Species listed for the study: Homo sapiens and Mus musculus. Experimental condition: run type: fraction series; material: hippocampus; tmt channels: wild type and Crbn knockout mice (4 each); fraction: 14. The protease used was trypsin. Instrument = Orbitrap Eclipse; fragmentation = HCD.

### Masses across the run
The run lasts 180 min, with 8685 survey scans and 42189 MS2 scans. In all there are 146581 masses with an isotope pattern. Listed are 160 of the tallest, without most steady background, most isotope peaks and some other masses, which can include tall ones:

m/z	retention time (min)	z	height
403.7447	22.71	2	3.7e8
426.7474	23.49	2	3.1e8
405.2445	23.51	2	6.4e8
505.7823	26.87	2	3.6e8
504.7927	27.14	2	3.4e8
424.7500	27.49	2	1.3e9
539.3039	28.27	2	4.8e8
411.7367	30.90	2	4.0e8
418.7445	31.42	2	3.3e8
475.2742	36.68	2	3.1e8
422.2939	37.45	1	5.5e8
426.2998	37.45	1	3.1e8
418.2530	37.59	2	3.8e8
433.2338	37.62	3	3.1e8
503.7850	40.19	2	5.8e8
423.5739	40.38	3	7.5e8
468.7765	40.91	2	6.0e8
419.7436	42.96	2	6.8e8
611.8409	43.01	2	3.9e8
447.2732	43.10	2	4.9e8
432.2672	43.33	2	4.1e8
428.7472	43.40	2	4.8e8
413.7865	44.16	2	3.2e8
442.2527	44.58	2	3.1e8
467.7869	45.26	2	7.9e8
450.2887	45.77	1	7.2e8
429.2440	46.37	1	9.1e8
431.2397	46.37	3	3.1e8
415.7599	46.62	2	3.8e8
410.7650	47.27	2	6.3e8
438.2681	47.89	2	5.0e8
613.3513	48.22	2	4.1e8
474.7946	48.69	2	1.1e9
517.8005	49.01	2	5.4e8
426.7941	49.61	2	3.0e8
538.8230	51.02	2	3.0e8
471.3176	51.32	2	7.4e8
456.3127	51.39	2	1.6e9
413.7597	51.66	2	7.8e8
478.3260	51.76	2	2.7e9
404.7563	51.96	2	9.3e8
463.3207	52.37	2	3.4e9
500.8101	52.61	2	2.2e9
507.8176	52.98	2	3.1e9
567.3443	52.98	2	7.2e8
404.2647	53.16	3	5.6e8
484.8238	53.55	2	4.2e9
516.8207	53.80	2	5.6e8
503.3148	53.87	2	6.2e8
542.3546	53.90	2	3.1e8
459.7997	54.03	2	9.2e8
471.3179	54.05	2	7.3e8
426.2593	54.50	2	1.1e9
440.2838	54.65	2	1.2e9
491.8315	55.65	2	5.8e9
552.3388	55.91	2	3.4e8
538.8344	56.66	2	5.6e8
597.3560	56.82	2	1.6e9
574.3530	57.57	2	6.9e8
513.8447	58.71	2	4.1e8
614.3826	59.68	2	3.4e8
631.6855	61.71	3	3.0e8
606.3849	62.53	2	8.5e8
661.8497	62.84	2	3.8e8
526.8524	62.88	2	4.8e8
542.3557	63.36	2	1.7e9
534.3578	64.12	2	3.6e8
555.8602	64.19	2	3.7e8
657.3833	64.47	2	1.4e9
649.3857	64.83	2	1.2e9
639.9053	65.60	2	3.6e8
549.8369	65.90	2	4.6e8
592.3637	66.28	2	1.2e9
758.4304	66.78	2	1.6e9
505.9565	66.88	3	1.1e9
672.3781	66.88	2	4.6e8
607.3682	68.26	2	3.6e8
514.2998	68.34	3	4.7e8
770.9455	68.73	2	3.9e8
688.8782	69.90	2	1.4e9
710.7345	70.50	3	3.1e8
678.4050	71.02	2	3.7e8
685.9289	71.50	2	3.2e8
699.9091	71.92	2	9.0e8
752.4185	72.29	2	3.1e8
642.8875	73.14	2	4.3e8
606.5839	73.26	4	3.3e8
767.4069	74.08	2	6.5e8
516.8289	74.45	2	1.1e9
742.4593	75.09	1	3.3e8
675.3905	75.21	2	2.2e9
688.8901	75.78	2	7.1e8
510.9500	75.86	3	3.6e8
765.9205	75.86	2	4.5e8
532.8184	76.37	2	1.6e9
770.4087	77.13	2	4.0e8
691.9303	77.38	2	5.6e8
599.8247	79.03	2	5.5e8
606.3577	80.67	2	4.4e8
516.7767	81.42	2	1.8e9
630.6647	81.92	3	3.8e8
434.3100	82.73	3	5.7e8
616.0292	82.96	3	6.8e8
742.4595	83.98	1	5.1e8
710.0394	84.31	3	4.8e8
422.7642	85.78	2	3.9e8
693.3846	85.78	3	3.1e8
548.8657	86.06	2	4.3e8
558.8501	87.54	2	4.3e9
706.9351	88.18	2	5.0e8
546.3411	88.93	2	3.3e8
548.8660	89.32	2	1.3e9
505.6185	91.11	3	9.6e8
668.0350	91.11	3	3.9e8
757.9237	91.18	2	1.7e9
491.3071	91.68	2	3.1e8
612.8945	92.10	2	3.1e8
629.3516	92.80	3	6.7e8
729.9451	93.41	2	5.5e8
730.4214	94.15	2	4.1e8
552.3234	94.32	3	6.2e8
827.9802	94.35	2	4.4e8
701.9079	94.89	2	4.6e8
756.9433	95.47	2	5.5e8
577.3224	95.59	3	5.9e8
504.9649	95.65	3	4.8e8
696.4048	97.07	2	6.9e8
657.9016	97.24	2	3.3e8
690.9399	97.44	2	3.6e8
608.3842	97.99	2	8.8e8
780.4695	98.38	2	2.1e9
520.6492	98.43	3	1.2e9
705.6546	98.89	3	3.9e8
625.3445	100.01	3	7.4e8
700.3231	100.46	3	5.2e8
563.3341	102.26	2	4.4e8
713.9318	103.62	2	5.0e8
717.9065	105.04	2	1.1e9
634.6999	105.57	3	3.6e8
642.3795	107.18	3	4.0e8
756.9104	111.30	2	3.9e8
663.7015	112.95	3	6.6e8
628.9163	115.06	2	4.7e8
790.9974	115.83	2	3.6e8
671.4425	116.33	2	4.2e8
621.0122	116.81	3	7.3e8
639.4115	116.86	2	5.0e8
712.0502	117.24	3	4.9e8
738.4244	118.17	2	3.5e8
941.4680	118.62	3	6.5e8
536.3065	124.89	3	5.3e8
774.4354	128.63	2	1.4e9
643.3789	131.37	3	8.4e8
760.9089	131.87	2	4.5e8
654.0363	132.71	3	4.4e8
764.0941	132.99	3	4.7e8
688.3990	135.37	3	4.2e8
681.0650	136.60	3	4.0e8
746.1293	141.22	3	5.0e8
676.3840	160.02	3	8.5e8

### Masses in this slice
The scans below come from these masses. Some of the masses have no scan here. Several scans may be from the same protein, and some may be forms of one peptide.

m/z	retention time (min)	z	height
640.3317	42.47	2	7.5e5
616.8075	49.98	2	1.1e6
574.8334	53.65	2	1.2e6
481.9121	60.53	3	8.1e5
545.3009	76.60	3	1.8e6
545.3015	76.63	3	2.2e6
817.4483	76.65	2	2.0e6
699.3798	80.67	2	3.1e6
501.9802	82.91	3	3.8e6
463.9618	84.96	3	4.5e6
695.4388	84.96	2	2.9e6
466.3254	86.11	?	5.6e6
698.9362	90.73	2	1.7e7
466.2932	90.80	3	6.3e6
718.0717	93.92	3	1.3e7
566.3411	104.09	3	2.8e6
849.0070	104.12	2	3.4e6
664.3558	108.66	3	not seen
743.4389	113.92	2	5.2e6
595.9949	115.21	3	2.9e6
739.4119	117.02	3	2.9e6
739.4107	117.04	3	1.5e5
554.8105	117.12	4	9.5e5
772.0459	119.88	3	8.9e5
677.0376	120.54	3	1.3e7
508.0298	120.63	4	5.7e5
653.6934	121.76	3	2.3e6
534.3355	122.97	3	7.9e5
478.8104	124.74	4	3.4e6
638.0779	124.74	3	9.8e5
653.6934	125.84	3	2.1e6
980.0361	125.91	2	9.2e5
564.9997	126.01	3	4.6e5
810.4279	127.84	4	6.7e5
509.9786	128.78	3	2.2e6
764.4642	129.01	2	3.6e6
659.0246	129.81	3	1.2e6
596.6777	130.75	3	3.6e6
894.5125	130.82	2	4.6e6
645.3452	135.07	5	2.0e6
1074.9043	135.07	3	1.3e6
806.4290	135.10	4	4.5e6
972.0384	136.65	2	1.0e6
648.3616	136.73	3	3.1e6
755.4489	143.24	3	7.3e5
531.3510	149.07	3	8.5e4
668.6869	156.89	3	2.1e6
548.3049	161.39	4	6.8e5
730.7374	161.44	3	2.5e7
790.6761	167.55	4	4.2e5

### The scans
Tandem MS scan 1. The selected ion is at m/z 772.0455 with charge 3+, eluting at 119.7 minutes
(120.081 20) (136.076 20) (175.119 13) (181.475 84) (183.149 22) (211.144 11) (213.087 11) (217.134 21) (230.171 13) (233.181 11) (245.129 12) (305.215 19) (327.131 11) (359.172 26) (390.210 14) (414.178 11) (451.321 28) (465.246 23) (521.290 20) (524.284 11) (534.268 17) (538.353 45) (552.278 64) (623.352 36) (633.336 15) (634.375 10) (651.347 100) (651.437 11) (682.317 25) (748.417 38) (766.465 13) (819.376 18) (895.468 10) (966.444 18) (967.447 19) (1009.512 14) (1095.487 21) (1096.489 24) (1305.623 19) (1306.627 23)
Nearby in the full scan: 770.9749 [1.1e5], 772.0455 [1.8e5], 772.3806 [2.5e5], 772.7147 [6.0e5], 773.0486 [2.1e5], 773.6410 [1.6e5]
Suggested sequence: [+304.2071]-C[+57.0215]SVPFNPIEFHYENTR [almost certain]
From: Nuclear RNA export factor 1 (Nxf1, Q99JX7)
Matched peaks: imm. F 120.08, imm. Y 136.08, y1 175.12, internal PI-28 183.15, internal PI 211.14, internal PF-28 217.13, internal PF 245.13, whole tag 305.22, internal PFN 359.17, y3 390.21, internal EFH 414.18, b1 465.25, a2 524.28, b2-18 534.27, b2 552.28, a3 623.35, b3-18 633.34, b3 651.35, y5 682.32, y6 819.38, b5 895.47, y7 966.44, y7 M+1 967.45, b6 1009.51, y8 1095.49, y8 M+1 1096.49, y10 1305.62, y10 M+1 1306.63

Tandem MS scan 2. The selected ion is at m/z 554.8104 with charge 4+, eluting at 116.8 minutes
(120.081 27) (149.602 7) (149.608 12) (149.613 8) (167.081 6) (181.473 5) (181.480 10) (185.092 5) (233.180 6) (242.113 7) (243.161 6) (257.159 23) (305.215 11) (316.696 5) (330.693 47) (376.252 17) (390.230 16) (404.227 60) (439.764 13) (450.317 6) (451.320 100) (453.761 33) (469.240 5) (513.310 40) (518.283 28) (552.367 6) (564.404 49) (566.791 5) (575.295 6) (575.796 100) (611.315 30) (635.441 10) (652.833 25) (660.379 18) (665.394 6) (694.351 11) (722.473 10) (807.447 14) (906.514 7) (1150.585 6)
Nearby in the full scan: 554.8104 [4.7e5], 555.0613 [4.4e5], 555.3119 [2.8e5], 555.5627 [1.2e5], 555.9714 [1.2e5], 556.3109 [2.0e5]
Suggested sequence: [+304.2071]-AHFFVEDATTASALK[+304.2071] [almost certain]
From: Nuclear RNA export factor 1 (Nxf1, Q99JX7)
Matched peaks: imm. F 120.08, b2^2+ 257.16, whole tag 305.22, b3^2+ 330.69, b1 376.25, b4^2+ 404.23, y1 451.32, b5^2+ 453.76, b2 513.31, b6^2+ 518.28, y2 564.40, b7-18^2+ 566.79, b7^2+ 575.80, b8^2+ 611.32, y3 635.44, b9-18^2+ 652.83, b3 660.38, y4 722.47, b4 807.45, b5 906.51, b7 1150.59

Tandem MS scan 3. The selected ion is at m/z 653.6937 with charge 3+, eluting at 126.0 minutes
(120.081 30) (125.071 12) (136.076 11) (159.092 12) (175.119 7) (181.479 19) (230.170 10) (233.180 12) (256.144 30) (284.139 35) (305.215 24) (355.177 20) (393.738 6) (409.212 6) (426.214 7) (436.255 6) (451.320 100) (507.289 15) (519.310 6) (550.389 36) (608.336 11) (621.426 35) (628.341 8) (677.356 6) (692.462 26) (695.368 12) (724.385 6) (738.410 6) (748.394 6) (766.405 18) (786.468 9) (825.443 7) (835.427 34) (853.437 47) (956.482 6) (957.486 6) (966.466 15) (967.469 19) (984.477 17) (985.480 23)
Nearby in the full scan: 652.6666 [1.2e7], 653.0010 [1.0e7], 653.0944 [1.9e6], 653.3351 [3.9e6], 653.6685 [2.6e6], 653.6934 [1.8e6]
Suggested sequence: [+304.2071]-W[+15.9949]TSASMPWAAVK[+304.2071] [highly likely]
From: Isoaspartyl peptidase/L-asparaginase (Asrgl1, Q8C0M9)
Matched peaks: imm. W 159.09, internal PW-28 256.14, internal PW 284.14, whole tag 305.22, internal PWA 355.18, internal PWAA 426.21, y1 451.32, b1 507.29, y2 550.39, b2 608.34, y3 621.43, b3-18 677.36, y4 692.46, b3 695.37, a4 738.41, b4-18 748.39, b4 766.41, a5 825.44, b5-18 835.43, b5 853.44, a6 956.48, a6 M+1 957.49, b6-18 966.47, b6 984.48

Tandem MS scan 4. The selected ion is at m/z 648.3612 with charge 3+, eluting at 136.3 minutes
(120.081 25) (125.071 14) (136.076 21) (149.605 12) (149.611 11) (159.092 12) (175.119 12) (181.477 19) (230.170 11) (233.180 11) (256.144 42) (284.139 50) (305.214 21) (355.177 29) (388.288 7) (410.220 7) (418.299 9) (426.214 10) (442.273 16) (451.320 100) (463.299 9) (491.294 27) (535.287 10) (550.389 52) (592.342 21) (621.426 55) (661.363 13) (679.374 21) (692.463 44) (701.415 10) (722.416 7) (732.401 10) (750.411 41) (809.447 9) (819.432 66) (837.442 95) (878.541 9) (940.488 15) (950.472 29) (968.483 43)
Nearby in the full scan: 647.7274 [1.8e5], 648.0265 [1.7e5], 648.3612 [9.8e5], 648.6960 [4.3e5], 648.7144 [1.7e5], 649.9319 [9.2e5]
Relative to scan 3, the neutral mass is about 16.00 Da lighter. The peaks in common include that scan's y1, y2, y3 and y4. Moved by the same mass: scan 3's b1 to 491.29, b2 to 592.34, b3 to 679.37, b4 to 750.41, b5 to 837.44.
Suggested sequence: [+304.2071]-WTSASMPWAAVK[+304.2071] [almost certain]
From: Isoaspartyl peptidase/L-asparaginase (Asrgl1, Q8C0M9)
Matched peaks: imm. W 159.09, internal PW-28 256.14, internal PW 284.14, whole tag 305.21, internal PWA 355.18, internal PWAA 426.21, y1 451.32, a1 463.30, b1 491.29, y2 550.39, b2 592.34, y3 621.43, b3-18 661.36, b3 679.37, y4 692.46, a4 722.42, b4-18 732.40, b4 750.41, a5 809.45, b5-18 819.43, b5 837.44, y5 878.54, a6 940.49, b6-18 950.47, b6 968.48

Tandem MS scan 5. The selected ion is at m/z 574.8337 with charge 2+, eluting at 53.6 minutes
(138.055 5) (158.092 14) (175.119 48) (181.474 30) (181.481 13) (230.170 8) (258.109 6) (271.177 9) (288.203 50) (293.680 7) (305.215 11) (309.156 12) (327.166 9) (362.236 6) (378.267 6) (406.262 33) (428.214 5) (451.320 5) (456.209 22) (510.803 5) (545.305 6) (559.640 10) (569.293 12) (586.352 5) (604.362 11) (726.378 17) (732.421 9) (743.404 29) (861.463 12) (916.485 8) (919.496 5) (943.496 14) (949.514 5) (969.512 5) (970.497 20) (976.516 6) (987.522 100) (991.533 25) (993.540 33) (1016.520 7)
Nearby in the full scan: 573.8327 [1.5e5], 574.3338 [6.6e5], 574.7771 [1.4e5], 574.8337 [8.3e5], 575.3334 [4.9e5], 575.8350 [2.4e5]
Suggested sequence: [+304.2071]-TPTQELR [highly likely]
From: Isoform 3 of Patatin-like phospholipase domain-containing protein 6 (Pnpla6, Q3TRM4-3)
Matched peaks: y1-17 158.09, y1 175.12, y2-17 271.18, y2 288.20, whole tag 305.22, internal PTQ-18 309.16, internal PTQ 327.17, a1 378.27, b1 406.26, internal PTQE 456.21, y4 545.31, internal PTQEL 569.29, b3-18 586.35, b3 604.36, y6-17 726.38, b4 732.42, y6 743.40, b5 861.46

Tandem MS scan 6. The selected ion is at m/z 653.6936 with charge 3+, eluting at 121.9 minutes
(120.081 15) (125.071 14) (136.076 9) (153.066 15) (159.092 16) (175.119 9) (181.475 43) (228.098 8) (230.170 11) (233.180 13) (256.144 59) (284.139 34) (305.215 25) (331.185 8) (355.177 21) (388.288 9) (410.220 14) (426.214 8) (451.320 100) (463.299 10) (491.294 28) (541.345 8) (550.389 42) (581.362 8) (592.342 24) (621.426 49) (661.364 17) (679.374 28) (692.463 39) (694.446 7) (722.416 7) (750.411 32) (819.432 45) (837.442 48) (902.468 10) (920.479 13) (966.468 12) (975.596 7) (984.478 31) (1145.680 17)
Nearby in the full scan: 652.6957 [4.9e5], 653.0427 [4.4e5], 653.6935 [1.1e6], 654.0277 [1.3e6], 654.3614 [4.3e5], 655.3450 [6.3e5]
Same precursor as scan 3, but 4 min earlier. A modification may sit on another residue here, which would move the fragments between the two sites. Recurring here: that scan's b6, y1, y2, y3 and y4.
Suggested sequence: [+304.2071]-WTSASM[+15.9949]PWAAVK[+304.2071] [almost certain]
From: Isoaspartyl peptidase/L-asparaginase (Asrgl1, Q8C0M9)
Matched peaks: imm. W 159.09, internal PW-28 256.14, internal PW 284.14, whole tag 305.22, internal PWA 355.18, internal PWAA 426.21, y1 451.32, a1 463.30, b1 491.29, y2 550.39, b2 592.34, y3 621.43, b3-18 661.36, b3 679.37, y4 692.46, a4 722.42, b4 750.41, b5-18 819.43, b5 837.44, b6-64 920.48, b6-18 966.47, y6 975.60, b6 984.48

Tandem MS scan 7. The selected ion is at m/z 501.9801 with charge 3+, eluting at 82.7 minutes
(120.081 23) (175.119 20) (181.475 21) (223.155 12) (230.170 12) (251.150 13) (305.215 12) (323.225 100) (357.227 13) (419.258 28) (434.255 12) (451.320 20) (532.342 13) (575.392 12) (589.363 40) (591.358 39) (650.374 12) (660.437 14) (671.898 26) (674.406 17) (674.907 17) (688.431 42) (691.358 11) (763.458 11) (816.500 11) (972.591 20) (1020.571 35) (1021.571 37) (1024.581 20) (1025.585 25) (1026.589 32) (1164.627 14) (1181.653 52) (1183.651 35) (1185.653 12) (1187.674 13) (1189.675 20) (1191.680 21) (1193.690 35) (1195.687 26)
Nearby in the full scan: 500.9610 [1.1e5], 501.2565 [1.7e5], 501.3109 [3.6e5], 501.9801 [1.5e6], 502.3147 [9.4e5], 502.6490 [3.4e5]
Suggested sequence: [+304.2071]-VQRQVTSLLR [highly likely]
From: E3 ubiquitin-protein ligase MYCBP2 (Mycbp2, Q7TPH6)
Matched peaks: y1 175.12, whole tag 305.22, b2 532.34, y5 589.36, a3 660.44, b3 688.43, b4 816.50, y8 972.59

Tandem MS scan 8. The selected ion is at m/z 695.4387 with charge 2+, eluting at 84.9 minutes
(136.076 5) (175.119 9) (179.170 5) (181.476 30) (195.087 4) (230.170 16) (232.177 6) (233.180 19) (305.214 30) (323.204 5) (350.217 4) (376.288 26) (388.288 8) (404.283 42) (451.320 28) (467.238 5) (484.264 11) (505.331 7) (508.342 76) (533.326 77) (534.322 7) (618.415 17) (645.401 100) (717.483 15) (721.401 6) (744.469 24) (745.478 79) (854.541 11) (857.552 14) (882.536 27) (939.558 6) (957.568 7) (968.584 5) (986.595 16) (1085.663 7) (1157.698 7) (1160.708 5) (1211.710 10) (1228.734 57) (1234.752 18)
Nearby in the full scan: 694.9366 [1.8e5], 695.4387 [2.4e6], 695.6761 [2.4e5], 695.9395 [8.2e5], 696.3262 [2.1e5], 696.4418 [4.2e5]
Suggested sequence: [+304.2071]-VELVHGK[+304.2071] [almost certain]
From: Cytoskeleton-associated protein 5 (Ckap5, A2AGT5)
Matched peaks: internal HG 195.09, whole tag 305.21, internal LVH 350.22, a1 376.29, b1 404.28, y1 451.32, a2 505.33, y2 508.34, b2 533.33, a3 618.42, y3 645.40, a4 717.48, y4 744.47, b4 745.48, a5 854.54, y5 857.55, b5 882.54, b6 939.56, y6-18 968.58, y6 986.60

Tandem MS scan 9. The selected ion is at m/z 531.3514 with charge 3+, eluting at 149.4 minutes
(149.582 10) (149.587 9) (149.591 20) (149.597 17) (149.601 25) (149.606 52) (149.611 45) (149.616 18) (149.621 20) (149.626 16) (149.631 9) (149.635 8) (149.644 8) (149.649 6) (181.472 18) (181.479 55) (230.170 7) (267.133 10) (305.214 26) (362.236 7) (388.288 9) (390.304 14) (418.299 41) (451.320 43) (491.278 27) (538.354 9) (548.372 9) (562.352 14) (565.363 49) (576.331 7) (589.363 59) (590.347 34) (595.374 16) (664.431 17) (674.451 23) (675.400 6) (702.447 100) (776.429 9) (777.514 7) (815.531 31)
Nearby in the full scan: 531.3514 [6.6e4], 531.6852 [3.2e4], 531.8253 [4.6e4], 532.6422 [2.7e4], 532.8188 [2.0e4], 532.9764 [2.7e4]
Suggested sequence: [+304.2071]-GLGGLILVNK[+304.2071] [almost certain]
From: Isoaspartyl peptidase/L-asparaginase (Asrgl1, Q8C0M9)
Matched peaks: whole tag 305.21, b1 362.24, y1 451.32, y2 565.36, b4 589.36, y3 664.43, a5 674.45, b5 702.45, y4 777.51, b6 815.53

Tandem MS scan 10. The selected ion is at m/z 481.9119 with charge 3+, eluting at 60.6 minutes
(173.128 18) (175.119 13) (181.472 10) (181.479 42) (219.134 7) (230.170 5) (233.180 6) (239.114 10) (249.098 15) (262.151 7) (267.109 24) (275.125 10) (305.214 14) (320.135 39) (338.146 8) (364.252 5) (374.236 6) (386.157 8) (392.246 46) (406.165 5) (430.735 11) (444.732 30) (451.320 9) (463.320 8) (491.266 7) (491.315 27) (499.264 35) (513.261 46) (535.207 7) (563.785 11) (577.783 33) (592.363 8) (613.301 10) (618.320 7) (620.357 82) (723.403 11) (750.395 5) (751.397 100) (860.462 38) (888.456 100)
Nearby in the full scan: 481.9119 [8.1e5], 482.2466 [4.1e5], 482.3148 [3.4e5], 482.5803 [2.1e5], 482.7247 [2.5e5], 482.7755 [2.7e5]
Suggested sequence: [+304.2071]-SVEMHHEALS [almost certain]
From: Elongation factor 1-alpha 1 (Eef1a1, P10126) (or a close relative)
Matched peaks: y2 219.13, internal HE-28 239.11, internal HE-18 249.10, internal HE 267.11, internal HH 275.13, whole tag 305.21, internal HEA-18 320.14, internal HEA 338.15, a1 364.25, b1 392.25, internal MHH 406.17, b5^2+ 444.73, a2 463.32, b2 491.32, b6^2+ 513.26, internal EMHH 535.21, b7^2+ 577.78, a3 592.36, b8^2+ 613.30, b3 620.36, a4 723.40, b4 751.40, a5 860.46, b5 888.46

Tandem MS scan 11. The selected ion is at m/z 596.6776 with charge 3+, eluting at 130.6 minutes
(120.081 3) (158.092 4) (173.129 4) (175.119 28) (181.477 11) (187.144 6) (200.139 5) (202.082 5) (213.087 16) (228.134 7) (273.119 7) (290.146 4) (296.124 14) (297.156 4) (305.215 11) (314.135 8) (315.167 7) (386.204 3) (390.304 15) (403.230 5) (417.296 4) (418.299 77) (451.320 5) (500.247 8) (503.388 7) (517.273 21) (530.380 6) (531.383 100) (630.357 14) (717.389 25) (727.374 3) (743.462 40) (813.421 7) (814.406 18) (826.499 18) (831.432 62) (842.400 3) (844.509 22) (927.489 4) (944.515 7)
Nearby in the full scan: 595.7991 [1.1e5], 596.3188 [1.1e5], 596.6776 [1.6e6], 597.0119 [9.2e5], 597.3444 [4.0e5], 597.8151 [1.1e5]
Suggested sequence: [+304.2071]-LLPDTINSINLDR [almost certain]
From: Cytoskeleton-associated protein 5 (Ckap5, A2AGT5)
Matched peaks: y1-17 158.09, y1 175.12, internal IN-28 200.14, internal NS 202.08, internal PD 213.09, internal IN 228.13, y2-17 273.12, y2 290.15, internal PDT-18 296.12, internal INS-18 297.16, whole tag 305.22, internal PDT 314.14, internal INS 315.17, y3-17 386.20, a1 390.30, y3 403.23, b1 418.30, y4-17 500.25, a2 503.39, y4 517.27, b2 531.38, y5 630.36, y6 717.39, b4 743.46, y7-18 813.42, y7-17 814.41, b5-18 826.50, y7 831.43, b5 844.51, y8-17 927.49, y8 944.52

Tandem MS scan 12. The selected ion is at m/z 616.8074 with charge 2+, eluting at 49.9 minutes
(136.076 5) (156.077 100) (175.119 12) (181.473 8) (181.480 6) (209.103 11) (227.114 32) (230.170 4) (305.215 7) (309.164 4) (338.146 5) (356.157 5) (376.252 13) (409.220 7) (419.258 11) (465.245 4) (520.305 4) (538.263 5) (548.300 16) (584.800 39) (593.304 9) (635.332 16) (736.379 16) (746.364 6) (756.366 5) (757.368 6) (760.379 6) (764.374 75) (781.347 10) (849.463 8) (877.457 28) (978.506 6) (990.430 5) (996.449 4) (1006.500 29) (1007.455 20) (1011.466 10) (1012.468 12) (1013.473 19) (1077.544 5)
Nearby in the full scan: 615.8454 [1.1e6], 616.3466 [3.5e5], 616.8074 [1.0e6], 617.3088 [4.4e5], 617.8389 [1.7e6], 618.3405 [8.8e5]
Suggested sequence: [+304.2071]-NESELEAH [almost certain]
From: Cytoskeleton-associated protein 5 (Ckap5, A2AGT5)
Matched peaks: y1 156.08, y2-18 209.10, y2 227.11, whole tag 305.22, y3-18 338.15, y3 356.16, b1 419.26, a2 520.31, b2 548.30, b3 635.33, a4 736.38, b4-18 746.36, b4 764.37, a5 849.46, b5 877.46, a6 978.51, b6 1006.50, b7 1077.54

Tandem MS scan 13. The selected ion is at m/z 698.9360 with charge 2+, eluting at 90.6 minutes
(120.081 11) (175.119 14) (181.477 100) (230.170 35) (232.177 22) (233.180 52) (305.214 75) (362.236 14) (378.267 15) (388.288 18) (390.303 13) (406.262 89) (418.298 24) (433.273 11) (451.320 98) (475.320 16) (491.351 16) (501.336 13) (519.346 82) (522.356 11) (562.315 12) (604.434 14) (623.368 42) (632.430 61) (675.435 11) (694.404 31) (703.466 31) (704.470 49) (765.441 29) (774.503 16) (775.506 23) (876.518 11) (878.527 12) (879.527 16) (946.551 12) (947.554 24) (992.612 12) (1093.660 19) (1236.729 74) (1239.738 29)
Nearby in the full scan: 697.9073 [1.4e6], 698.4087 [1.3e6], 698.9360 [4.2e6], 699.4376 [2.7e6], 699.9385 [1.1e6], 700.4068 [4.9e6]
Suggested sequence: [+304.2071]-TLLAAGDK[+304.2071] [almost certain]
From: Parvalbumin alpha (Pvalb, P32848)
Matched peaks: whole tag 305.21, a1 378.27, b1 406.26, y1 451.32, a2 491.35, b2-18 501.34, b2 519.35, a3 604.43, y3 623.37, b3 632.43, y4 694.40, b4 703.47, y5 765.44, b5 774.50, y6 878.53, b7 946.55

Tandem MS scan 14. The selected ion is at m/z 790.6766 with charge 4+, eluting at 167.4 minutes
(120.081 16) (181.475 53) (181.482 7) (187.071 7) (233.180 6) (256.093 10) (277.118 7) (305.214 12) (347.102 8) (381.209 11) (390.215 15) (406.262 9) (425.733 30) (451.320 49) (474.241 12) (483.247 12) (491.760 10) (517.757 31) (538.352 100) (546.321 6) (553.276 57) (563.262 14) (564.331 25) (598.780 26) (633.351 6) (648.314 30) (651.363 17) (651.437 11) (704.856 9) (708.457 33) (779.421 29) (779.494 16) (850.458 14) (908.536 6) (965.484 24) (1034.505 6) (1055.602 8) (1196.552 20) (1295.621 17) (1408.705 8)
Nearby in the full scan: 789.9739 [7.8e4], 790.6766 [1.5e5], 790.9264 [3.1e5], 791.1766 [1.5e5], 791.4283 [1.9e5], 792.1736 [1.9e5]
Suggested sequence: [+304.2071]-TGTSQADC[+57.0215]AVLIVAAGVGEFEAGISK[+304.2071] [almost certain]
From: Elongation factor 1-alpha 1 (Eef1a1, P10126) (or a close relative)
Matched peaks: imm. F 120.08, internal AD 187.07, internal EF 277.12, whole tag 305.21, internal ADC[+57.0215] 347.10, b1 406.26, y1 451.32, y2 538.35, b3-18 546.32, b3 564.33, b4-18 633.35, b4 651.36, y3 651.44, y4 708.46, b5 779.42, y5 779.49, b6 850.46, y6 908.54, b7 965.48, y7 1055.60, b9 1196.55, b10 1295.62, b11 1408.71

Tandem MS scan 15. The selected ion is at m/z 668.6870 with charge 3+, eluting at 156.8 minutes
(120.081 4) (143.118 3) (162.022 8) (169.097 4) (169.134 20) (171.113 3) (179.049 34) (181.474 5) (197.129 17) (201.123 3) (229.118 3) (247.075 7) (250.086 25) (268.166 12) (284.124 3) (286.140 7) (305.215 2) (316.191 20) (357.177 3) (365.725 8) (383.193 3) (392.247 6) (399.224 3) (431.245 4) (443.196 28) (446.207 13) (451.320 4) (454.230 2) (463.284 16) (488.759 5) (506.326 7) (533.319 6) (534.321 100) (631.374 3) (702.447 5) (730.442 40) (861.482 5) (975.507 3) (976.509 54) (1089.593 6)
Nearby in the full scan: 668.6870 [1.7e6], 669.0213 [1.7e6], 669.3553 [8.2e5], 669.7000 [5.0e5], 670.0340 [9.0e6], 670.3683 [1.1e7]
Suggested sequence: [+304.2071]-SAAPVMDLLGLDAPVAC[+57.0215] [almost certain]
From: Stromal membrane-associated protein 2 (Smap2, Q7TN29)
Matched peaks: internal LG-28 143.12, internal AP 169.10, internal PV-28 169.13, internal LG 171.11, y1 179.05, internal PV 197.13, internal DL-28 201.12, internal DL 229.12, internal MD 247.08, y2 250.09, internal APV 268.17, internal DAP 284.12, internal GLD 286.14, whole tag 305.22, internal GLDA 357.18, internal DAPV 383.19, b1 392.25, internal DLLG 399.22, internal PVMD 443.20, y4 446.21, b2 463.28, a3 506.33, b3 534.32, b4 631.37, a5 702.45, b5 730.44, b6 861.48, b7 976.51, b8 1089.59

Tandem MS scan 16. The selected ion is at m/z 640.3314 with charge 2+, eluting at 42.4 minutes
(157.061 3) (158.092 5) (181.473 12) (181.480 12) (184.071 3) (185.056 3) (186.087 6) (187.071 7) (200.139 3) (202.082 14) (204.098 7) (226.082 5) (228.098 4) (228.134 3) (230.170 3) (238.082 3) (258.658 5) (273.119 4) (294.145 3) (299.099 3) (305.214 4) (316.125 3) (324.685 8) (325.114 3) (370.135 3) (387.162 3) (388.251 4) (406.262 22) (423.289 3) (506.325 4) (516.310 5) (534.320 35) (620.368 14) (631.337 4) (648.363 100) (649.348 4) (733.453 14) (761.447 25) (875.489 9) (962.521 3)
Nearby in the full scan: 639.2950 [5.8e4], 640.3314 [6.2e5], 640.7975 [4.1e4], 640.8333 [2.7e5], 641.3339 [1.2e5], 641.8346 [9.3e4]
Suggested sequence: [+304.2071]-TQNINSNAN [almost certain]
From: Cytoskeleton-associated protein 5 (Ckap5, A2AGT5)
Matched peaks: internal NS-18 184.07, y2-18 186.09, y2-17 187.07, internal NI-28 200.14, internal NS 202.08, y2 204.10, internal NI 228.13, internal SNA 273.12, whole tag 305.21, internal NSN 316.13, y4-18 387.16, b1 406.26, a2 506.33, b2-18 516.31, b2 534.32, a3 620.37, b3 648.36, a4 733.45, b4 761.45, b5 875.49, b6 962.52

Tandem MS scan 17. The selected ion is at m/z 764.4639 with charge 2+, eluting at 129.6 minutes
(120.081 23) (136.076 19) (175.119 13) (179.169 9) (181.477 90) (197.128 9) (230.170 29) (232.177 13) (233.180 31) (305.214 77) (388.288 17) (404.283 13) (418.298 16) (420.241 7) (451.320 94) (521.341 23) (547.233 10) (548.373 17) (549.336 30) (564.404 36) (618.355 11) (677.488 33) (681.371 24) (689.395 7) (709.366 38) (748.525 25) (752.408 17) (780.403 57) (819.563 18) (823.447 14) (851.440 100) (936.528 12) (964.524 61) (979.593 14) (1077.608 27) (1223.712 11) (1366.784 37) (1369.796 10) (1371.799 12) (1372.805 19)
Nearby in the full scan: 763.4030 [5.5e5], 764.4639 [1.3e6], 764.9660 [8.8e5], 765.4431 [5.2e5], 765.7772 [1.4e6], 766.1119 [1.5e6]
Suggested sequence: [+304.2071]-PFC[+57.0215]AALLK[+304.2071] [almost certain]
From: Cytoskeleton-associated protein 5 (Ckap5, A2AGT5)
Matched peaks: imm. F 120.08, whole tag 305.21, y1 451.32, a2 521.34, b2 549.34, y2 564.40, y3 677.49, a3 681.37, b3 709.37, y4 748.53, a4 752.41, b4 780.40, y5 819.56, a5 823.45, b5 851.44, a6 936.53, b6 964.52, y6 979.59, b7 1077.61

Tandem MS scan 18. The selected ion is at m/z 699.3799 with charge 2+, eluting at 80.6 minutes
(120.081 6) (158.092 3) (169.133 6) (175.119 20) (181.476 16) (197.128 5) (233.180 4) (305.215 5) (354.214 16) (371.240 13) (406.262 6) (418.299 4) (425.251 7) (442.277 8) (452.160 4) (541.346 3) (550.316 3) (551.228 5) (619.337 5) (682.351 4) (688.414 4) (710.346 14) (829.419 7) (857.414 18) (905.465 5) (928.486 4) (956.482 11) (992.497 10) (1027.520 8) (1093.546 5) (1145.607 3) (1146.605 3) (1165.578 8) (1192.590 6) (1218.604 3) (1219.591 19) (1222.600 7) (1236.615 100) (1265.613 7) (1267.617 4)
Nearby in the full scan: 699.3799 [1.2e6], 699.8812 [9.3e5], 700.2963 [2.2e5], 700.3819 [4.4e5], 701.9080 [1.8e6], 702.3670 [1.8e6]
Suggested sequence: [+304.2071]-TSGC[+57.0215]FVAPVR [almost certain]
From: Cerebellin-3 (Cbln3, Q9JHG0)
Matched peaks: imm. F 120.08, y1-17 158.09, y1 175.12, whole tag 305.22, y3-17 354.21, y3 371.24, b1 406.26, y4-17 425.25, y4 442.28, internal SGC[+57.0215]F 452.16, y5 541.35, b3 550.32, a4 682.35, y6 688.41, b4 710.35, a5 829.42, b5 857.41, y8 905.47, a6 928.49, b6 956.48, y9 992.50, b7 1027.52

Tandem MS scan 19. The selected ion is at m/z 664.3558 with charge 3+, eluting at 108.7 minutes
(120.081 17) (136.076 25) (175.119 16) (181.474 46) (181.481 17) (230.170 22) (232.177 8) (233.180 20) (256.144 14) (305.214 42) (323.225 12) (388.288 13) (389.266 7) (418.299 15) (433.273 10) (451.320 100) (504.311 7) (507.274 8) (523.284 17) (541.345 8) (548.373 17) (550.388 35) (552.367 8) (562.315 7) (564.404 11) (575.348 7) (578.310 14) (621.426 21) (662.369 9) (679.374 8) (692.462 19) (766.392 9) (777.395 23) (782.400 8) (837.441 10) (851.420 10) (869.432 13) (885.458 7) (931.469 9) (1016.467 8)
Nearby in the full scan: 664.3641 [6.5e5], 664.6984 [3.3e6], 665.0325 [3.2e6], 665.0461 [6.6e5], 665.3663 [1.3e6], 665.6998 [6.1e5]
Relative to scan 3, this peptide measures about 31.99 Da heavier. Recurring here: scan 3's y1, y2, y3 and y4. Moved by the same mass: that scan's b6 to 1016.47.
Suggested sequence: [+304.2071]-W[+31.9898]TSASM[+15.9949]PWAAVK[+304.2071] [highly likely]
From: Isoaspartyl peptidase/L-asparaginase (Asrgl1, Q8C0M9)
Matched peaks: whole tag 305.21, y1 451.32, b1 523.28, y2 550.39, y3 621.43, y4 692.46, b4 782.40, b5-18 851.42, b5 869.43, b6 1016.47

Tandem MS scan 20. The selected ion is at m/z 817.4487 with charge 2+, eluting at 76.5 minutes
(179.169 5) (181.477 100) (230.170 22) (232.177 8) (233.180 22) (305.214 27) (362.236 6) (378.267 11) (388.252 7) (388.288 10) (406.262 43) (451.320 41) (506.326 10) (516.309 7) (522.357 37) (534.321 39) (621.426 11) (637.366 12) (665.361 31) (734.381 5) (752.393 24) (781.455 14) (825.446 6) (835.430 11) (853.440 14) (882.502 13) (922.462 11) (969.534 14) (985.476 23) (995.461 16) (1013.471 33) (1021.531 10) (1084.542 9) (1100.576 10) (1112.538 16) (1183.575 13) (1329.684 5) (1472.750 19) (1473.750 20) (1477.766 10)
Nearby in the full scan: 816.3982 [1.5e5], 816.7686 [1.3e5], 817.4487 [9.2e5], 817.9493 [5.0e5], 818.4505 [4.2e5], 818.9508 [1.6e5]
Suggested sequence: [+304.2071]-TQMSTC[+57.0215]VAK[+304.2071] [almost certain]
From: Cytoskeleton-associated protein 5 (Ckap5, A2AGT5)
Matched peaks: whole tag 305.21, a1 378.27, b1 406.26, y1 451.32, a2 506.33, b2-18 516.31, y2 522.36, b2 534.32, y3 621.43, a3 637.37, b3 665.36, b4-18 734.38, b4 752.39, y4 781.46, a5 825.45, b5-18 835.43, b5 853.44, y5 882.50, y6 969.53, a6 985.48, b6-18 995.46, b6 1013.47, a7 1084.54, y7 1100.58, b7 1112.54, b8 1183.58

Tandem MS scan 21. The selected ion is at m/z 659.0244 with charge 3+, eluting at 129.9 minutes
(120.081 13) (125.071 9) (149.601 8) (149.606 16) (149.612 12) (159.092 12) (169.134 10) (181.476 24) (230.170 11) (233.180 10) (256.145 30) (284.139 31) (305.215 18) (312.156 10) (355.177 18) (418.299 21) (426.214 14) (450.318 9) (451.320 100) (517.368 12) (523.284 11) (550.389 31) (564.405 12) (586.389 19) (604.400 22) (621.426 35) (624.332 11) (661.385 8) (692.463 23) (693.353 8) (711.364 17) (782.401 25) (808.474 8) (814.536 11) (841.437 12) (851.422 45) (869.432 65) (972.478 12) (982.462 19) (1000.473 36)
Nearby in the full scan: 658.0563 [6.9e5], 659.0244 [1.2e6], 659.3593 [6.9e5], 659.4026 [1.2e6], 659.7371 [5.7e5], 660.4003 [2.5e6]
Relative to scan 19, this peptide measures about 15.99 Da lighter. The peaks in common include scan 19's b1, b4, b5, y1, y2, y3 and y4. Moved by the same mass: scan 19's b6 to 1000.47.
Suggested sequence: [+304.2071]-W[+31.9898]TSASMPWAAVK[+304.2071] [highly likely]
From: Isoaspartyl peptidase/L-asparaginase (Asrgl1, Q8C0M9)
Matched peaks: imm. W 159.09, internal PW-28 256.15, internal PW 284.14, whole tag 305.22, internal PWA 355.18, internal PWAA 426.21, y1 451.32, b1 523.28, y2 550.39, y3-17 604.40, y3 621.43, b2 624.33, y4 692.46, b3-18 693.35, b3 711.36, b4 782.40, a5 841.44, b5-18 851.42, b5 869.43, a6 972.48, b6-18 982.46, b6 1000.47

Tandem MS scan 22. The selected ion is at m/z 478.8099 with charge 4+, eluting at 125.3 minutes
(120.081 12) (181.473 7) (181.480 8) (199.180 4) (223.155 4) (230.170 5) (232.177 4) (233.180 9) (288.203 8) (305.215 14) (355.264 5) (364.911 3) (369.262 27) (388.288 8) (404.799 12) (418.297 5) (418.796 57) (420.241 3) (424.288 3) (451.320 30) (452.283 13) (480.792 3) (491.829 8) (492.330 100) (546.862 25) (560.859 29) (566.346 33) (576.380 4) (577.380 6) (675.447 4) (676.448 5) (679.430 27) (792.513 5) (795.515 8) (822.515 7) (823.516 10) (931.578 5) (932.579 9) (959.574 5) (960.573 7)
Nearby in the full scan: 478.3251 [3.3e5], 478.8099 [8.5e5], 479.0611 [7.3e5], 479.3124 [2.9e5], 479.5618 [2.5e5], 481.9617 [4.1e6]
Suggested sequence: [+304.2071]-K[+304.2071]VFHILDK[+304.2071] [almost certain]
From: Parvalbumin alpha (Pvalb, P32848)
Matched peaks: imm. F 120.08, whole tag 305.22, b1^2+ 369.26, b2^2+ 418.80, y1 451.32, b3^2+ 492.33, b4^2+ 560.86, y2 566.35, y3 679.43, y4 792.51

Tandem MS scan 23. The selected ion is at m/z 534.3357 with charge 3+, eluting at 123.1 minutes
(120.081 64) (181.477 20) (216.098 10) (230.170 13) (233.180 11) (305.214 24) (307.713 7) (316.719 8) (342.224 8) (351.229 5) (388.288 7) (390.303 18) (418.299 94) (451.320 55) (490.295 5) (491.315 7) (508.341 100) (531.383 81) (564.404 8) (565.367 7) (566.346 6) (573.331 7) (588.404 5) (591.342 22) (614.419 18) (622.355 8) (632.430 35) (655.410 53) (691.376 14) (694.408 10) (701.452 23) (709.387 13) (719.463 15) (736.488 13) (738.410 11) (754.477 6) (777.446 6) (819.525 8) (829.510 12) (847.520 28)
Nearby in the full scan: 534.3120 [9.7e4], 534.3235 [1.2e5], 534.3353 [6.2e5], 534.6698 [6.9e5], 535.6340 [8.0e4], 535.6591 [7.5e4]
Suggested sequence: [+304.2071]-LITSQVFGK[+304.2071] [almost certain]
From: E3 ubiquitin-protein ligase MYCBP2 (Mycbp2, Q7TPH6)
Matched peaks: imm. F 120.08, internal SQ 216.10, whole tag 305.21, a1 390.30, b1 418.30, y1 451.32, y2-17 491.32, y2 508.34, b2 531.38, b3-18 614.42, b3 632.43, y3 655.41, b4-18 701.45, b4 719.46, y4 754.48, a5 819.53, b5-18 829.51, b5 847.52

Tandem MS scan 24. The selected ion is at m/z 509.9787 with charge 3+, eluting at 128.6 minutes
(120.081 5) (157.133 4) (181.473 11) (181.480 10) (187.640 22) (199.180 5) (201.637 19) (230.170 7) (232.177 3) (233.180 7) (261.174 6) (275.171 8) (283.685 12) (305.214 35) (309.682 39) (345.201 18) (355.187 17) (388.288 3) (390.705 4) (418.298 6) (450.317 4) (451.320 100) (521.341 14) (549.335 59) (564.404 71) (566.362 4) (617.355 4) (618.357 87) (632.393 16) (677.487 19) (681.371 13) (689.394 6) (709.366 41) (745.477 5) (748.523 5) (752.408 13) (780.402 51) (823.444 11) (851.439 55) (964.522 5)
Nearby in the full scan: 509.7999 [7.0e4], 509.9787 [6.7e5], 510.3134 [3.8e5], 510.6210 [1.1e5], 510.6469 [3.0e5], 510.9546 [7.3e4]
The same neutral mass as scan 17, in a different charge state. Shared peaks include that scan's b3, b4, b5, b6, y1, y2, y3 and y4.
Suggested sequence: [+304.2071]-PFC[+57.0215]AALLK[+304.2071] [almost certain]
From: Cytoskeleton-associated protein 5 (Ckap5, A2AGT5)
Matched peaks: imm. F 120.08, whole tag 305.21, y1 451.32, a2 521.34, b2 549.34, y2 564.40, y3 677.49, a3 681.37, b3 709.37, y4 748.52, a4 752.41, b4 780.40, a5 823.44, b5 851.44, b6 964.52

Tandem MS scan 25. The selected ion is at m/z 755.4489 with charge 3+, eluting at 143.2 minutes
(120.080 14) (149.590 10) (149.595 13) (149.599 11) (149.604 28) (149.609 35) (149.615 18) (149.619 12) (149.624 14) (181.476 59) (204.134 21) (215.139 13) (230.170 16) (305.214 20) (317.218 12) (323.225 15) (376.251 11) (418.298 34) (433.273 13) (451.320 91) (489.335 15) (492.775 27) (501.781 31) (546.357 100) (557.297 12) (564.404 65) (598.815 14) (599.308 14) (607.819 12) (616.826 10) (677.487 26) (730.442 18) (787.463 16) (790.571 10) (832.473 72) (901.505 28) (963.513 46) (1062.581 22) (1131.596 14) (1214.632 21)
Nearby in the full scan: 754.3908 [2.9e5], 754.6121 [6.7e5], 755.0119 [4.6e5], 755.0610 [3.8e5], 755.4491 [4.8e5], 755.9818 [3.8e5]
Suggested sequence: [+304.2071]-IQPSGNTETLELLIK[+304.2071] [almost certain]
From: Poly(A) RNA polymerase, mitochondrial (Mtpap, Q9D0D3)
Matched peaks: internal TL 215.14, whole tag 305.21, b1 418.30, y1 451.32, b2 546.36, y2 564.40, y3 677.49, b4 730.44, b5 787.46, y4 790.57, b6 901.51, b8 1131.60, b9-18 1214.63

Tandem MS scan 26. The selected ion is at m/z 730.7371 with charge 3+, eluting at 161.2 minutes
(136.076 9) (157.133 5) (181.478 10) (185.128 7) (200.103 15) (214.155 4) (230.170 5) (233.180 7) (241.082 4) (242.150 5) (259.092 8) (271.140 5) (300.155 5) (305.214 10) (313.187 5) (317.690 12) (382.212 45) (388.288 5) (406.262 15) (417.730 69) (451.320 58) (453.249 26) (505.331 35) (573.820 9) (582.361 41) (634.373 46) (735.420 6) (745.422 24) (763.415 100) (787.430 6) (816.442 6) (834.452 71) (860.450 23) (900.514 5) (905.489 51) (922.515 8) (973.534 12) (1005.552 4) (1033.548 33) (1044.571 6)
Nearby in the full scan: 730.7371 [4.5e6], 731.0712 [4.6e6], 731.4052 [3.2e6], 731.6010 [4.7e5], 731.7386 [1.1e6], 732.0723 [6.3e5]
Suggested sequence: [+304.2071]-TVEEAAQLALDYMK[+304.2071] [almost certain]
From: Isoaspartyl peptidase/L-asparaginase (Asrgl1, Q8C0M9)
Matched peaks: imm. Y 136.08, internal LA-28 157.13, internal LA 185.13, internal AQ 200.10, internal QL-28 214.16, internal EE-18 241.08, internal QL 242.15, internal EE 259.09, internal AAQ 271.14, internal ALD 300.16, whole tag 305.21, internal AQL 313.19, b1 406.26, y1 451.32, b2 505.33, y2 582.36, b3 634.37, a4 735.42, y3 745.42, b4 763.42, b5-18 816.44, b5 834.45, y4 860.45, b6 905.49, y5 973.53, a7 1005.55, b7 1033.55, y6 1044.57

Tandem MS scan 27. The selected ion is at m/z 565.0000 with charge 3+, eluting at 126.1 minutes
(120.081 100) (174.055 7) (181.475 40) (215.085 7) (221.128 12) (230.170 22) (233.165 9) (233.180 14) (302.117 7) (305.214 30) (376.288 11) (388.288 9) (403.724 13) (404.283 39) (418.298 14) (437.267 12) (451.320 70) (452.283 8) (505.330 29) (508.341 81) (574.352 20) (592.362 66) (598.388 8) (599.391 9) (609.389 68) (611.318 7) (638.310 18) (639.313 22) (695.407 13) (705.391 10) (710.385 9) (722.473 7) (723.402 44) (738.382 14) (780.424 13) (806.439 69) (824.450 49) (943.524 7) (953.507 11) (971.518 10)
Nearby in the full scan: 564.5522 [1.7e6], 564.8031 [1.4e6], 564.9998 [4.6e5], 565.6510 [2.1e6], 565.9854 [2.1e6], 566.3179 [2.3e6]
Suggested sequence: [+304.2071]-VTSMTFLTGK[+304.2071] [almost certain]
From: E3 ubiquitin-protein ligase MYCBP2 (Mycbp2, Q7TPH6)
Matched peaks: imm. F 120.08, whole tag 305.21, a1 376.29, b1 404.28, y1 451.32, b2 505.33, y2 508.34, b3-18 574.35, b3 592.36, y3 609.39, a4 695.41, b4-18 705.39, y4 722.47, b4 723.40, b5-18 806.44, b5 824.45, a6 943.52, b6-18 953.51, b6 971.52

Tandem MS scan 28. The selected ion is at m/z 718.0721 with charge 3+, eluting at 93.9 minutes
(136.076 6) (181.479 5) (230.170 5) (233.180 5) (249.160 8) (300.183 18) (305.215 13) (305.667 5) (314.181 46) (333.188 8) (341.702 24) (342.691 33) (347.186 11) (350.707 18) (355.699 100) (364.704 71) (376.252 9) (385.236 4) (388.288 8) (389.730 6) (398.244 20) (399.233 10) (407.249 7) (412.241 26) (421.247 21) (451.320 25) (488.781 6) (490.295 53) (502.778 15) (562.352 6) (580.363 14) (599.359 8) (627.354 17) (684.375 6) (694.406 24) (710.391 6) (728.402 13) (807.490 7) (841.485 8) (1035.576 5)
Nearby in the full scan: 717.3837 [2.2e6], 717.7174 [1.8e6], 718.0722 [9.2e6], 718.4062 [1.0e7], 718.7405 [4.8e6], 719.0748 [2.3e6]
Suggested sequence: [+304.2071]-ANHTIYINNLNEK[+304.2071] [almost certain]
From: U1 small nuclear ribonucleoprotein A (Snrpa, Q62189)
Matched peaks: imm. Y 136.08, whole tag 305.22, b3-17^2+ 305.67, b3^2+ 314.18, b4-18^2+ 355.70, b4^2+ 364.70, b1 376.25, b5-18^2+ 412.24, b5^2+ 421.25, y1 451.32, b2 490.30, b6^2+ 502.78, y2-18 562.35, y2 580.36, a3 599.36, b3 627.35, y3 694.41, b4-18 710.39, b4 728.40, y4 807.49, b5 841.49, y6 1035.58

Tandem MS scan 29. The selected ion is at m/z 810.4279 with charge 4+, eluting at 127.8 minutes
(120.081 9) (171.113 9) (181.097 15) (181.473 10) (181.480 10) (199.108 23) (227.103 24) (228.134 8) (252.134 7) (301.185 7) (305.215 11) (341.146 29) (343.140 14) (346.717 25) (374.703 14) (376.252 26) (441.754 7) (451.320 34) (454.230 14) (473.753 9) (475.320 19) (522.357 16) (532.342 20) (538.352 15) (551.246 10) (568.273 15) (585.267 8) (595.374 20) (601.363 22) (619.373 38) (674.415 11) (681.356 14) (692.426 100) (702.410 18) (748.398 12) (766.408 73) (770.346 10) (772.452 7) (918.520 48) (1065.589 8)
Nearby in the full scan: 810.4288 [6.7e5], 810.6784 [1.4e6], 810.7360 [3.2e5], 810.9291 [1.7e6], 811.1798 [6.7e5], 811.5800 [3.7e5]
Suggested sequence: [+304.2071]-AVGSM[+15.9949]PTAGSAGSVPENLNLFPEPGSK[+304.2071] [highly likely]
From: Stromal membrane-associated protein 2 (Smap2, Q7TN29)
Matched peaks: imm. F 120.08, internal PT-28 171.11, internal PT-18 181.10, internal PT 199.11, internal PE 227.10, internal NL 228.13, whole tag 305.22, internal PEN 341.15, y4^2+ 346.72, b1 376.25, y1 451.32, internal PENL 454.23, b2 475.32, b3 532.34, y2 538.35, internal PENLN 568.27, y3 595.37, b4-18 601.36, b4 619.37, y4-18 674.42, internal PENLNL 681.36, y4 692.43, b5-64 702.41, b5-18 748.40, b5 766.41, y6 918.52, y7 1065.59

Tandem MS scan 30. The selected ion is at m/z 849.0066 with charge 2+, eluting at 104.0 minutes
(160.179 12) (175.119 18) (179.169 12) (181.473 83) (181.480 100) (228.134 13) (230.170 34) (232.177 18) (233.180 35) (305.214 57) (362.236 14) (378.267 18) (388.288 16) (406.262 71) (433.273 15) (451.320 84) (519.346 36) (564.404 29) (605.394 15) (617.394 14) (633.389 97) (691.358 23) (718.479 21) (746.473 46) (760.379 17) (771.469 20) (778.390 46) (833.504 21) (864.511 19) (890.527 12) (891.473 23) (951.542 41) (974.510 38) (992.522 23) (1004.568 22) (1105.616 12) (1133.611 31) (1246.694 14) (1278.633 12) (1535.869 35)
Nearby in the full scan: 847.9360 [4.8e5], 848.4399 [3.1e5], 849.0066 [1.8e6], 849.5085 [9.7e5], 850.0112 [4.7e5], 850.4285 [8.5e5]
Suggested sequence: [+304.2071]-TLNLSGNELK[+304.2071] [almost certain]
From: Nuclear RNA export factor 1 (Nxf1, Q99JX7)
Matched peaks: internal LN 228.13, whole tag 305.21, a1 378.27, b1 406.26, y1 451.32, b2 519.35, y2 564.40, a3 605.39, b3 633.39, a4 718.48, b4 746.47, b5 833.50, y5 864.51, b6 890.53, y6 951.54, b7 1004.57, a8 1105.62, b8 1133.61, b9 1246.69

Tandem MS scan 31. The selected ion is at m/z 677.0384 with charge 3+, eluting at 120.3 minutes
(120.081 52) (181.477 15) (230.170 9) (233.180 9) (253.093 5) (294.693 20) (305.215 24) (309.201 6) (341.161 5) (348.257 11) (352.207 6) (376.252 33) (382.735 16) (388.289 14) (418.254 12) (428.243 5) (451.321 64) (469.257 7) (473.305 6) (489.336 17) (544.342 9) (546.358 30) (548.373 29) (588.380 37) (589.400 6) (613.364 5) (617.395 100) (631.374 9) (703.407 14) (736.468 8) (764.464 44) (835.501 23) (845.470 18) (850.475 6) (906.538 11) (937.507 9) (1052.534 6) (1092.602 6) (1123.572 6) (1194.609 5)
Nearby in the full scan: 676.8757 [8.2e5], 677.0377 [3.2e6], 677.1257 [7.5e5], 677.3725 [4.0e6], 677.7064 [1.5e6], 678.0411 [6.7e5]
Suggested sequence: [+304.2071]-AIGAFAAADSFDHK[+304.2071] [almost certain]
From: Parvalbumin alpha (Pvalb, P32848)
Matched peaks: imm. F 120.08, internal DH 253.09, y2^2+ 294.69, whole tag 305.22, a1 348.26, y3^2+ 352.21, b1 376.25, y1 451.32, y5^2+ 469.26, b2 489.34, b3 546.36, y2 588.38, a4 589.40, b4 617.40, y3 703.41, a5 736.47, b5 764.46, b6 835.50, y4 850.48, b7 906.54, y5 937.51, y6 1052.53, b9 1092.60, y7 1123.57, y8 1194.61

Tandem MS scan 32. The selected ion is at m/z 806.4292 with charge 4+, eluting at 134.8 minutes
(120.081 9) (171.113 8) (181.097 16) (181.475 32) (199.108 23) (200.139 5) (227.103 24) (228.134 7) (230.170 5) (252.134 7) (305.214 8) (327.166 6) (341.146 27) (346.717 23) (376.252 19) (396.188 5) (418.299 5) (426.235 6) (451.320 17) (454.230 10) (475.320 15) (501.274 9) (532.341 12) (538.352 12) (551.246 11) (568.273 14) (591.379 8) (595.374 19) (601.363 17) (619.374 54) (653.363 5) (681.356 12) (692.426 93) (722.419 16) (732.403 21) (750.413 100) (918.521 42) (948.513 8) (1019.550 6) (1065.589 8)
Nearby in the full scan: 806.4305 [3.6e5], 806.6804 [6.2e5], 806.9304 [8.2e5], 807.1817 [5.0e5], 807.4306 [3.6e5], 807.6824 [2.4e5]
Against scan 29, the neutral mass is about 15.99 Da lighter. Shared peaks include that scan's b4, y1, y2, y3, y4, y4^2+, y6 and y7. Shifted by that mass: that scan's b5 to 750.41.
Suggested sequence: [+304.2071]-AVGSMPTAGSAGSVPENLNLFPEPGSK[+304.2071] [almost certain]
From: Stromal membrane-associated protein 2 (Smap2, Q7TN29)
Matched peaks: imm. F 120.08, internal PT-28 171.11, internal PT-18 181.10, internal PT 199.11, internal NL-28 200.14, internal PE 227.10, internal NL 228.13, whole tag 305.21, internal PTAG 327.17, internal PEN 341.15, y4^2+ 346.72, b1 376.25, y1 451.32, internal PENL 454.23, b2 475.32, b3 532.34, y2 538.35, internal PENLN 568.27, a4 591.38, y3 595.37, b4-18 601.36, b4 619.37, internal PENLNL 681.36, y4 692.43, a5 722.42, b5-18 732.40, b5 750.41, y6 918.52, b7 948.51, b8 1019.55, y7 1065.59

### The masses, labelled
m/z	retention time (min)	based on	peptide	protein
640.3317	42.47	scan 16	[+304.2071]-TQNINSNAN	Ckap5
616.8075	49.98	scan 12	[+304.2071]-NESELEAH	Ckap5
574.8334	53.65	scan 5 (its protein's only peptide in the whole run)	[+304.2071]-TPTQELR	Pnpla6 (rests on one peptide)
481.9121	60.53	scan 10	[+304.2071]-SVEMHHEALS	Eef1a1 (or a close relative)
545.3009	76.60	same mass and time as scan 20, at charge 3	[+304.2071]-TQMSTC[+57.0215]VAK[+304.2071]	Ckap5
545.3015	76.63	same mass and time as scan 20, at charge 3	[+304.2071]-TQMSTC[+57.0215]VAK[+304.2071]	Ckap5
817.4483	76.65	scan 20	[+304.2071]-TQMSTC[+57.0215]VAK[+304.2071]	Ckap5
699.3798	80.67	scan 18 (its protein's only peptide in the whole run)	[+304.2071]-TSGC[+57.0215]FVAPVR	Cbln3 (rests on one peptide)
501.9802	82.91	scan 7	[+304.2071]-VQRQVTSLLR	Mycbp2
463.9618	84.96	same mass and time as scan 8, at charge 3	[+304.2071]-VELVHGK[+304.2071]	Ckap5
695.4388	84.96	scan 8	[+304.2071]-VELVHGK[+304.2071]	Ckap5
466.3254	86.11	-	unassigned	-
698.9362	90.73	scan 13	[+304.2071]-TLLAAGDK[+304.2071]	Pvalb
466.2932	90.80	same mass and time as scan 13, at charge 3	[+304.2071]-TLLAAGDK[+304.2071]	Pvalb
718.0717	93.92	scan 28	[+304.2071]-ANHTIYINNLNEK[+304.2071]	Snrpa
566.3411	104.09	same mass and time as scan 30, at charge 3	[+304.2071]-TLNLSGNELK[+304.2071]	Nxf1
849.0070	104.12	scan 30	[+304.2071]-TLNLSGNELK[+304.2071]	Nxf1
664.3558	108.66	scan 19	[+304.2071]-W[+31.9898]TSASM[+15.9949]PWAAVK[+304.2071]	Asrgl1
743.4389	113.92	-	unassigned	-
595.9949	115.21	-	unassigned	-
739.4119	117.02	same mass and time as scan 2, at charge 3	[+304.2071]-AHFFVEDATTASALK[+304.2071]	Nxf1
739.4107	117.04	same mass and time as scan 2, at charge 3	[+304.2071]-AHFFVEDATTASALK[+304.2071]	Nxf1
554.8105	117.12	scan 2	[+304.2071]-AHFFVEDATTASALK[+304.2071]	Nxf1
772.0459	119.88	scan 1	[+304.2071]-C[+57.0215]SVPFNPIEFHYENTR	Nxf1
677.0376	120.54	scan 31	[+304.2071]-AIGAFAAADSFDHK[+304.2071]	Pvalb
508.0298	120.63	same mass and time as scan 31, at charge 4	[+304.2071]-AIGAFAAADSFDHK[+304.2071]	Pvalb
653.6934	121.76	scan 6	[+304.2071]-WTSASM[+15.9949]PWAAVK[+304.2071]	Asrgl1
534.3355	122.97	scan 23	[+304.2071]-LITSQVFGK[+304.2071]	Mycbp2
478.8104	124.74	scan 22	[+304.2071]-K[+304.2071]VFHILDK[+304.2071]	Pvalb
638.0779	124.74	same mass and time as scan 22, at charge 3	[+304.2071]-K[+304.2071]VFHILDK[+304.2071]	Pvalb
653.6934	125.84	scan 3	[+304.2071]-W[+15.9949]TSASMPWAAVK[+304.2071]	Asrgl1
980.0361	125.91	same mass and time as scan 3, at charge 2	[+304.2071]-W[+15.9949]TSASMPWAAVK[+304.2071]	Asrgl1
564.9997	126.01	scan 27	[+304.2071]-VTSMTFLTGK[+304.2071]	Mycbp2
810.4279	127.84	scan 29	[+304.2071]-AVGSM[+15.9949]PTAGSAGSVPENLNLFPEPGSK[+304.2071]	Smap2
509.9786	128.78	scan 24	[+304.2071]-PFC[+57.0215]AALLK[+304.2071]	Ckap5
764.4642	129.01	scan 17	[+304.2071]-PFC[+57.0215]AALLK[+304.2071]	Ckap5
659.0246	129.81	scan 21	[+304.2071]-W[+31.9898]TSASMPWAAVK[+304.2071]	Asrgl1
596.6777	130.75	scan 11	[+304.2071]-LLPDTINSINLDR	Ckap5
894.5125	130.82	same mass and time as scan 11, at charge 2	[+304.2071]-LLPDTINSINLDR	Ckap5
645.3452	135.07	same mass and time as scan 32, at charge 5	[+304.2071]-AVGSMPTAGSAGSVPENLNLFPEPGSK[+304.2071]	Smap2
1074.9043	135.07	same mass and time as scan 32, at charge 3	[+304.2071]-AVGSMPTAGSAGSVPENLNLFPEPGSK[+304.2071]	Smap2
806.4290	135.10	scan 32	[+304.2071]-AVGSMPTAGSAGSVPENLNLFPEPGSK[+304.2071]	Smap2
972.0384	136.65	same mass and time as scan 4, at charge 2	[+304.2071]-WTSASMPWAAVK[+304.2071]	Asrgl1
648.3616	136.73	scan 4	[+304.2071]-WTSASMPWAAVK[+304.2071]	Asrgl1
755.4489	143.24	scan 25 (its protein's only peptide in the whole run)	[+304.2071]-IQPSGNTETLELLIK[+304.2071]	Mtpap (rests on one peptide)
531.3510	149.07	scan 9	[+304.2071]-GLGGLILVNK[+304.2071]	Asrgl1
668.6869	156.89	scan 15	[+304.2071]-SAAPVMDLLGLDAPVAC[+57.0215]	Smap2
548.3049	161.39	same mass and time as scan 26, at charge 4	[+304.2071]-TVEEAAQLALDYMK[+304.2071]	Asrgl1
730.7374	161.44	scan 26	[+304.2071]-TVEEAAQLALDYMK[+304.2071]	Asrgl1
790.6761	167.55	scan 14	[+304.2071]-TGTSQADC[+57.0215]AVLIVAAGVGEFEAGISK[+304.2071]	Eef1a1 (or a close relative)

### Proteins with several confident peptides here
- Scans 1, 2 and 30: 3 peptides of Nuclear RNA export factor 1 (Nxf1, Q99JX7). These scans cover residues 142-172 and 294-303 of its 618 residues.
- Scans 3, 4, 6, 9, 19, 21 and 26: 3 peptides of Isoaspartyl peptidase/L-asparaginase (Asrgl1, Q8C0M9). These scans cover residues 260-273, 278-287 and 295-306 of its 326 residues.
- Scans 7, 23 and 27: 3 peptides of E3 ubiquitin-protein ligase MYCBP2 (Mycbp2, Q7TPH6). These scans cover residues 3880-3889, 3975-3983 and 4125-4134 of its 4749 residues.
- Scans 8, 11, 12, 16, 17, 20 and 24: 6 peptides of Cytoskeleton-associated protein 5 (Ckap5, A2AGT5). These scans cover residues 439-446, 497-503, 1198-1206, 1442-1450, 1719-1731 and 1786-1793 of its 2032 residues.
- Scans 10 and 14: 2 peptides of Elongation factor 1-alpha 1 (Eef1a1, P10126). These scans cover residues 104-129 and 291-300 of its 462 residues. Each could also come from a close relative.
- Scans 13, 22 and 31: 3 peptides of Parvalbumin alpha (Pvalb, P32848). These scans cover residues 15-28, 46-53 and 85-92 of its 110 residues.
- Scans 15, 29 and 32: 2 peptides of Stromal membrane-associated protein 2 (Smap2, Q7TN29). These scans cover residues 180-196 and 227-253 of its 428 residues.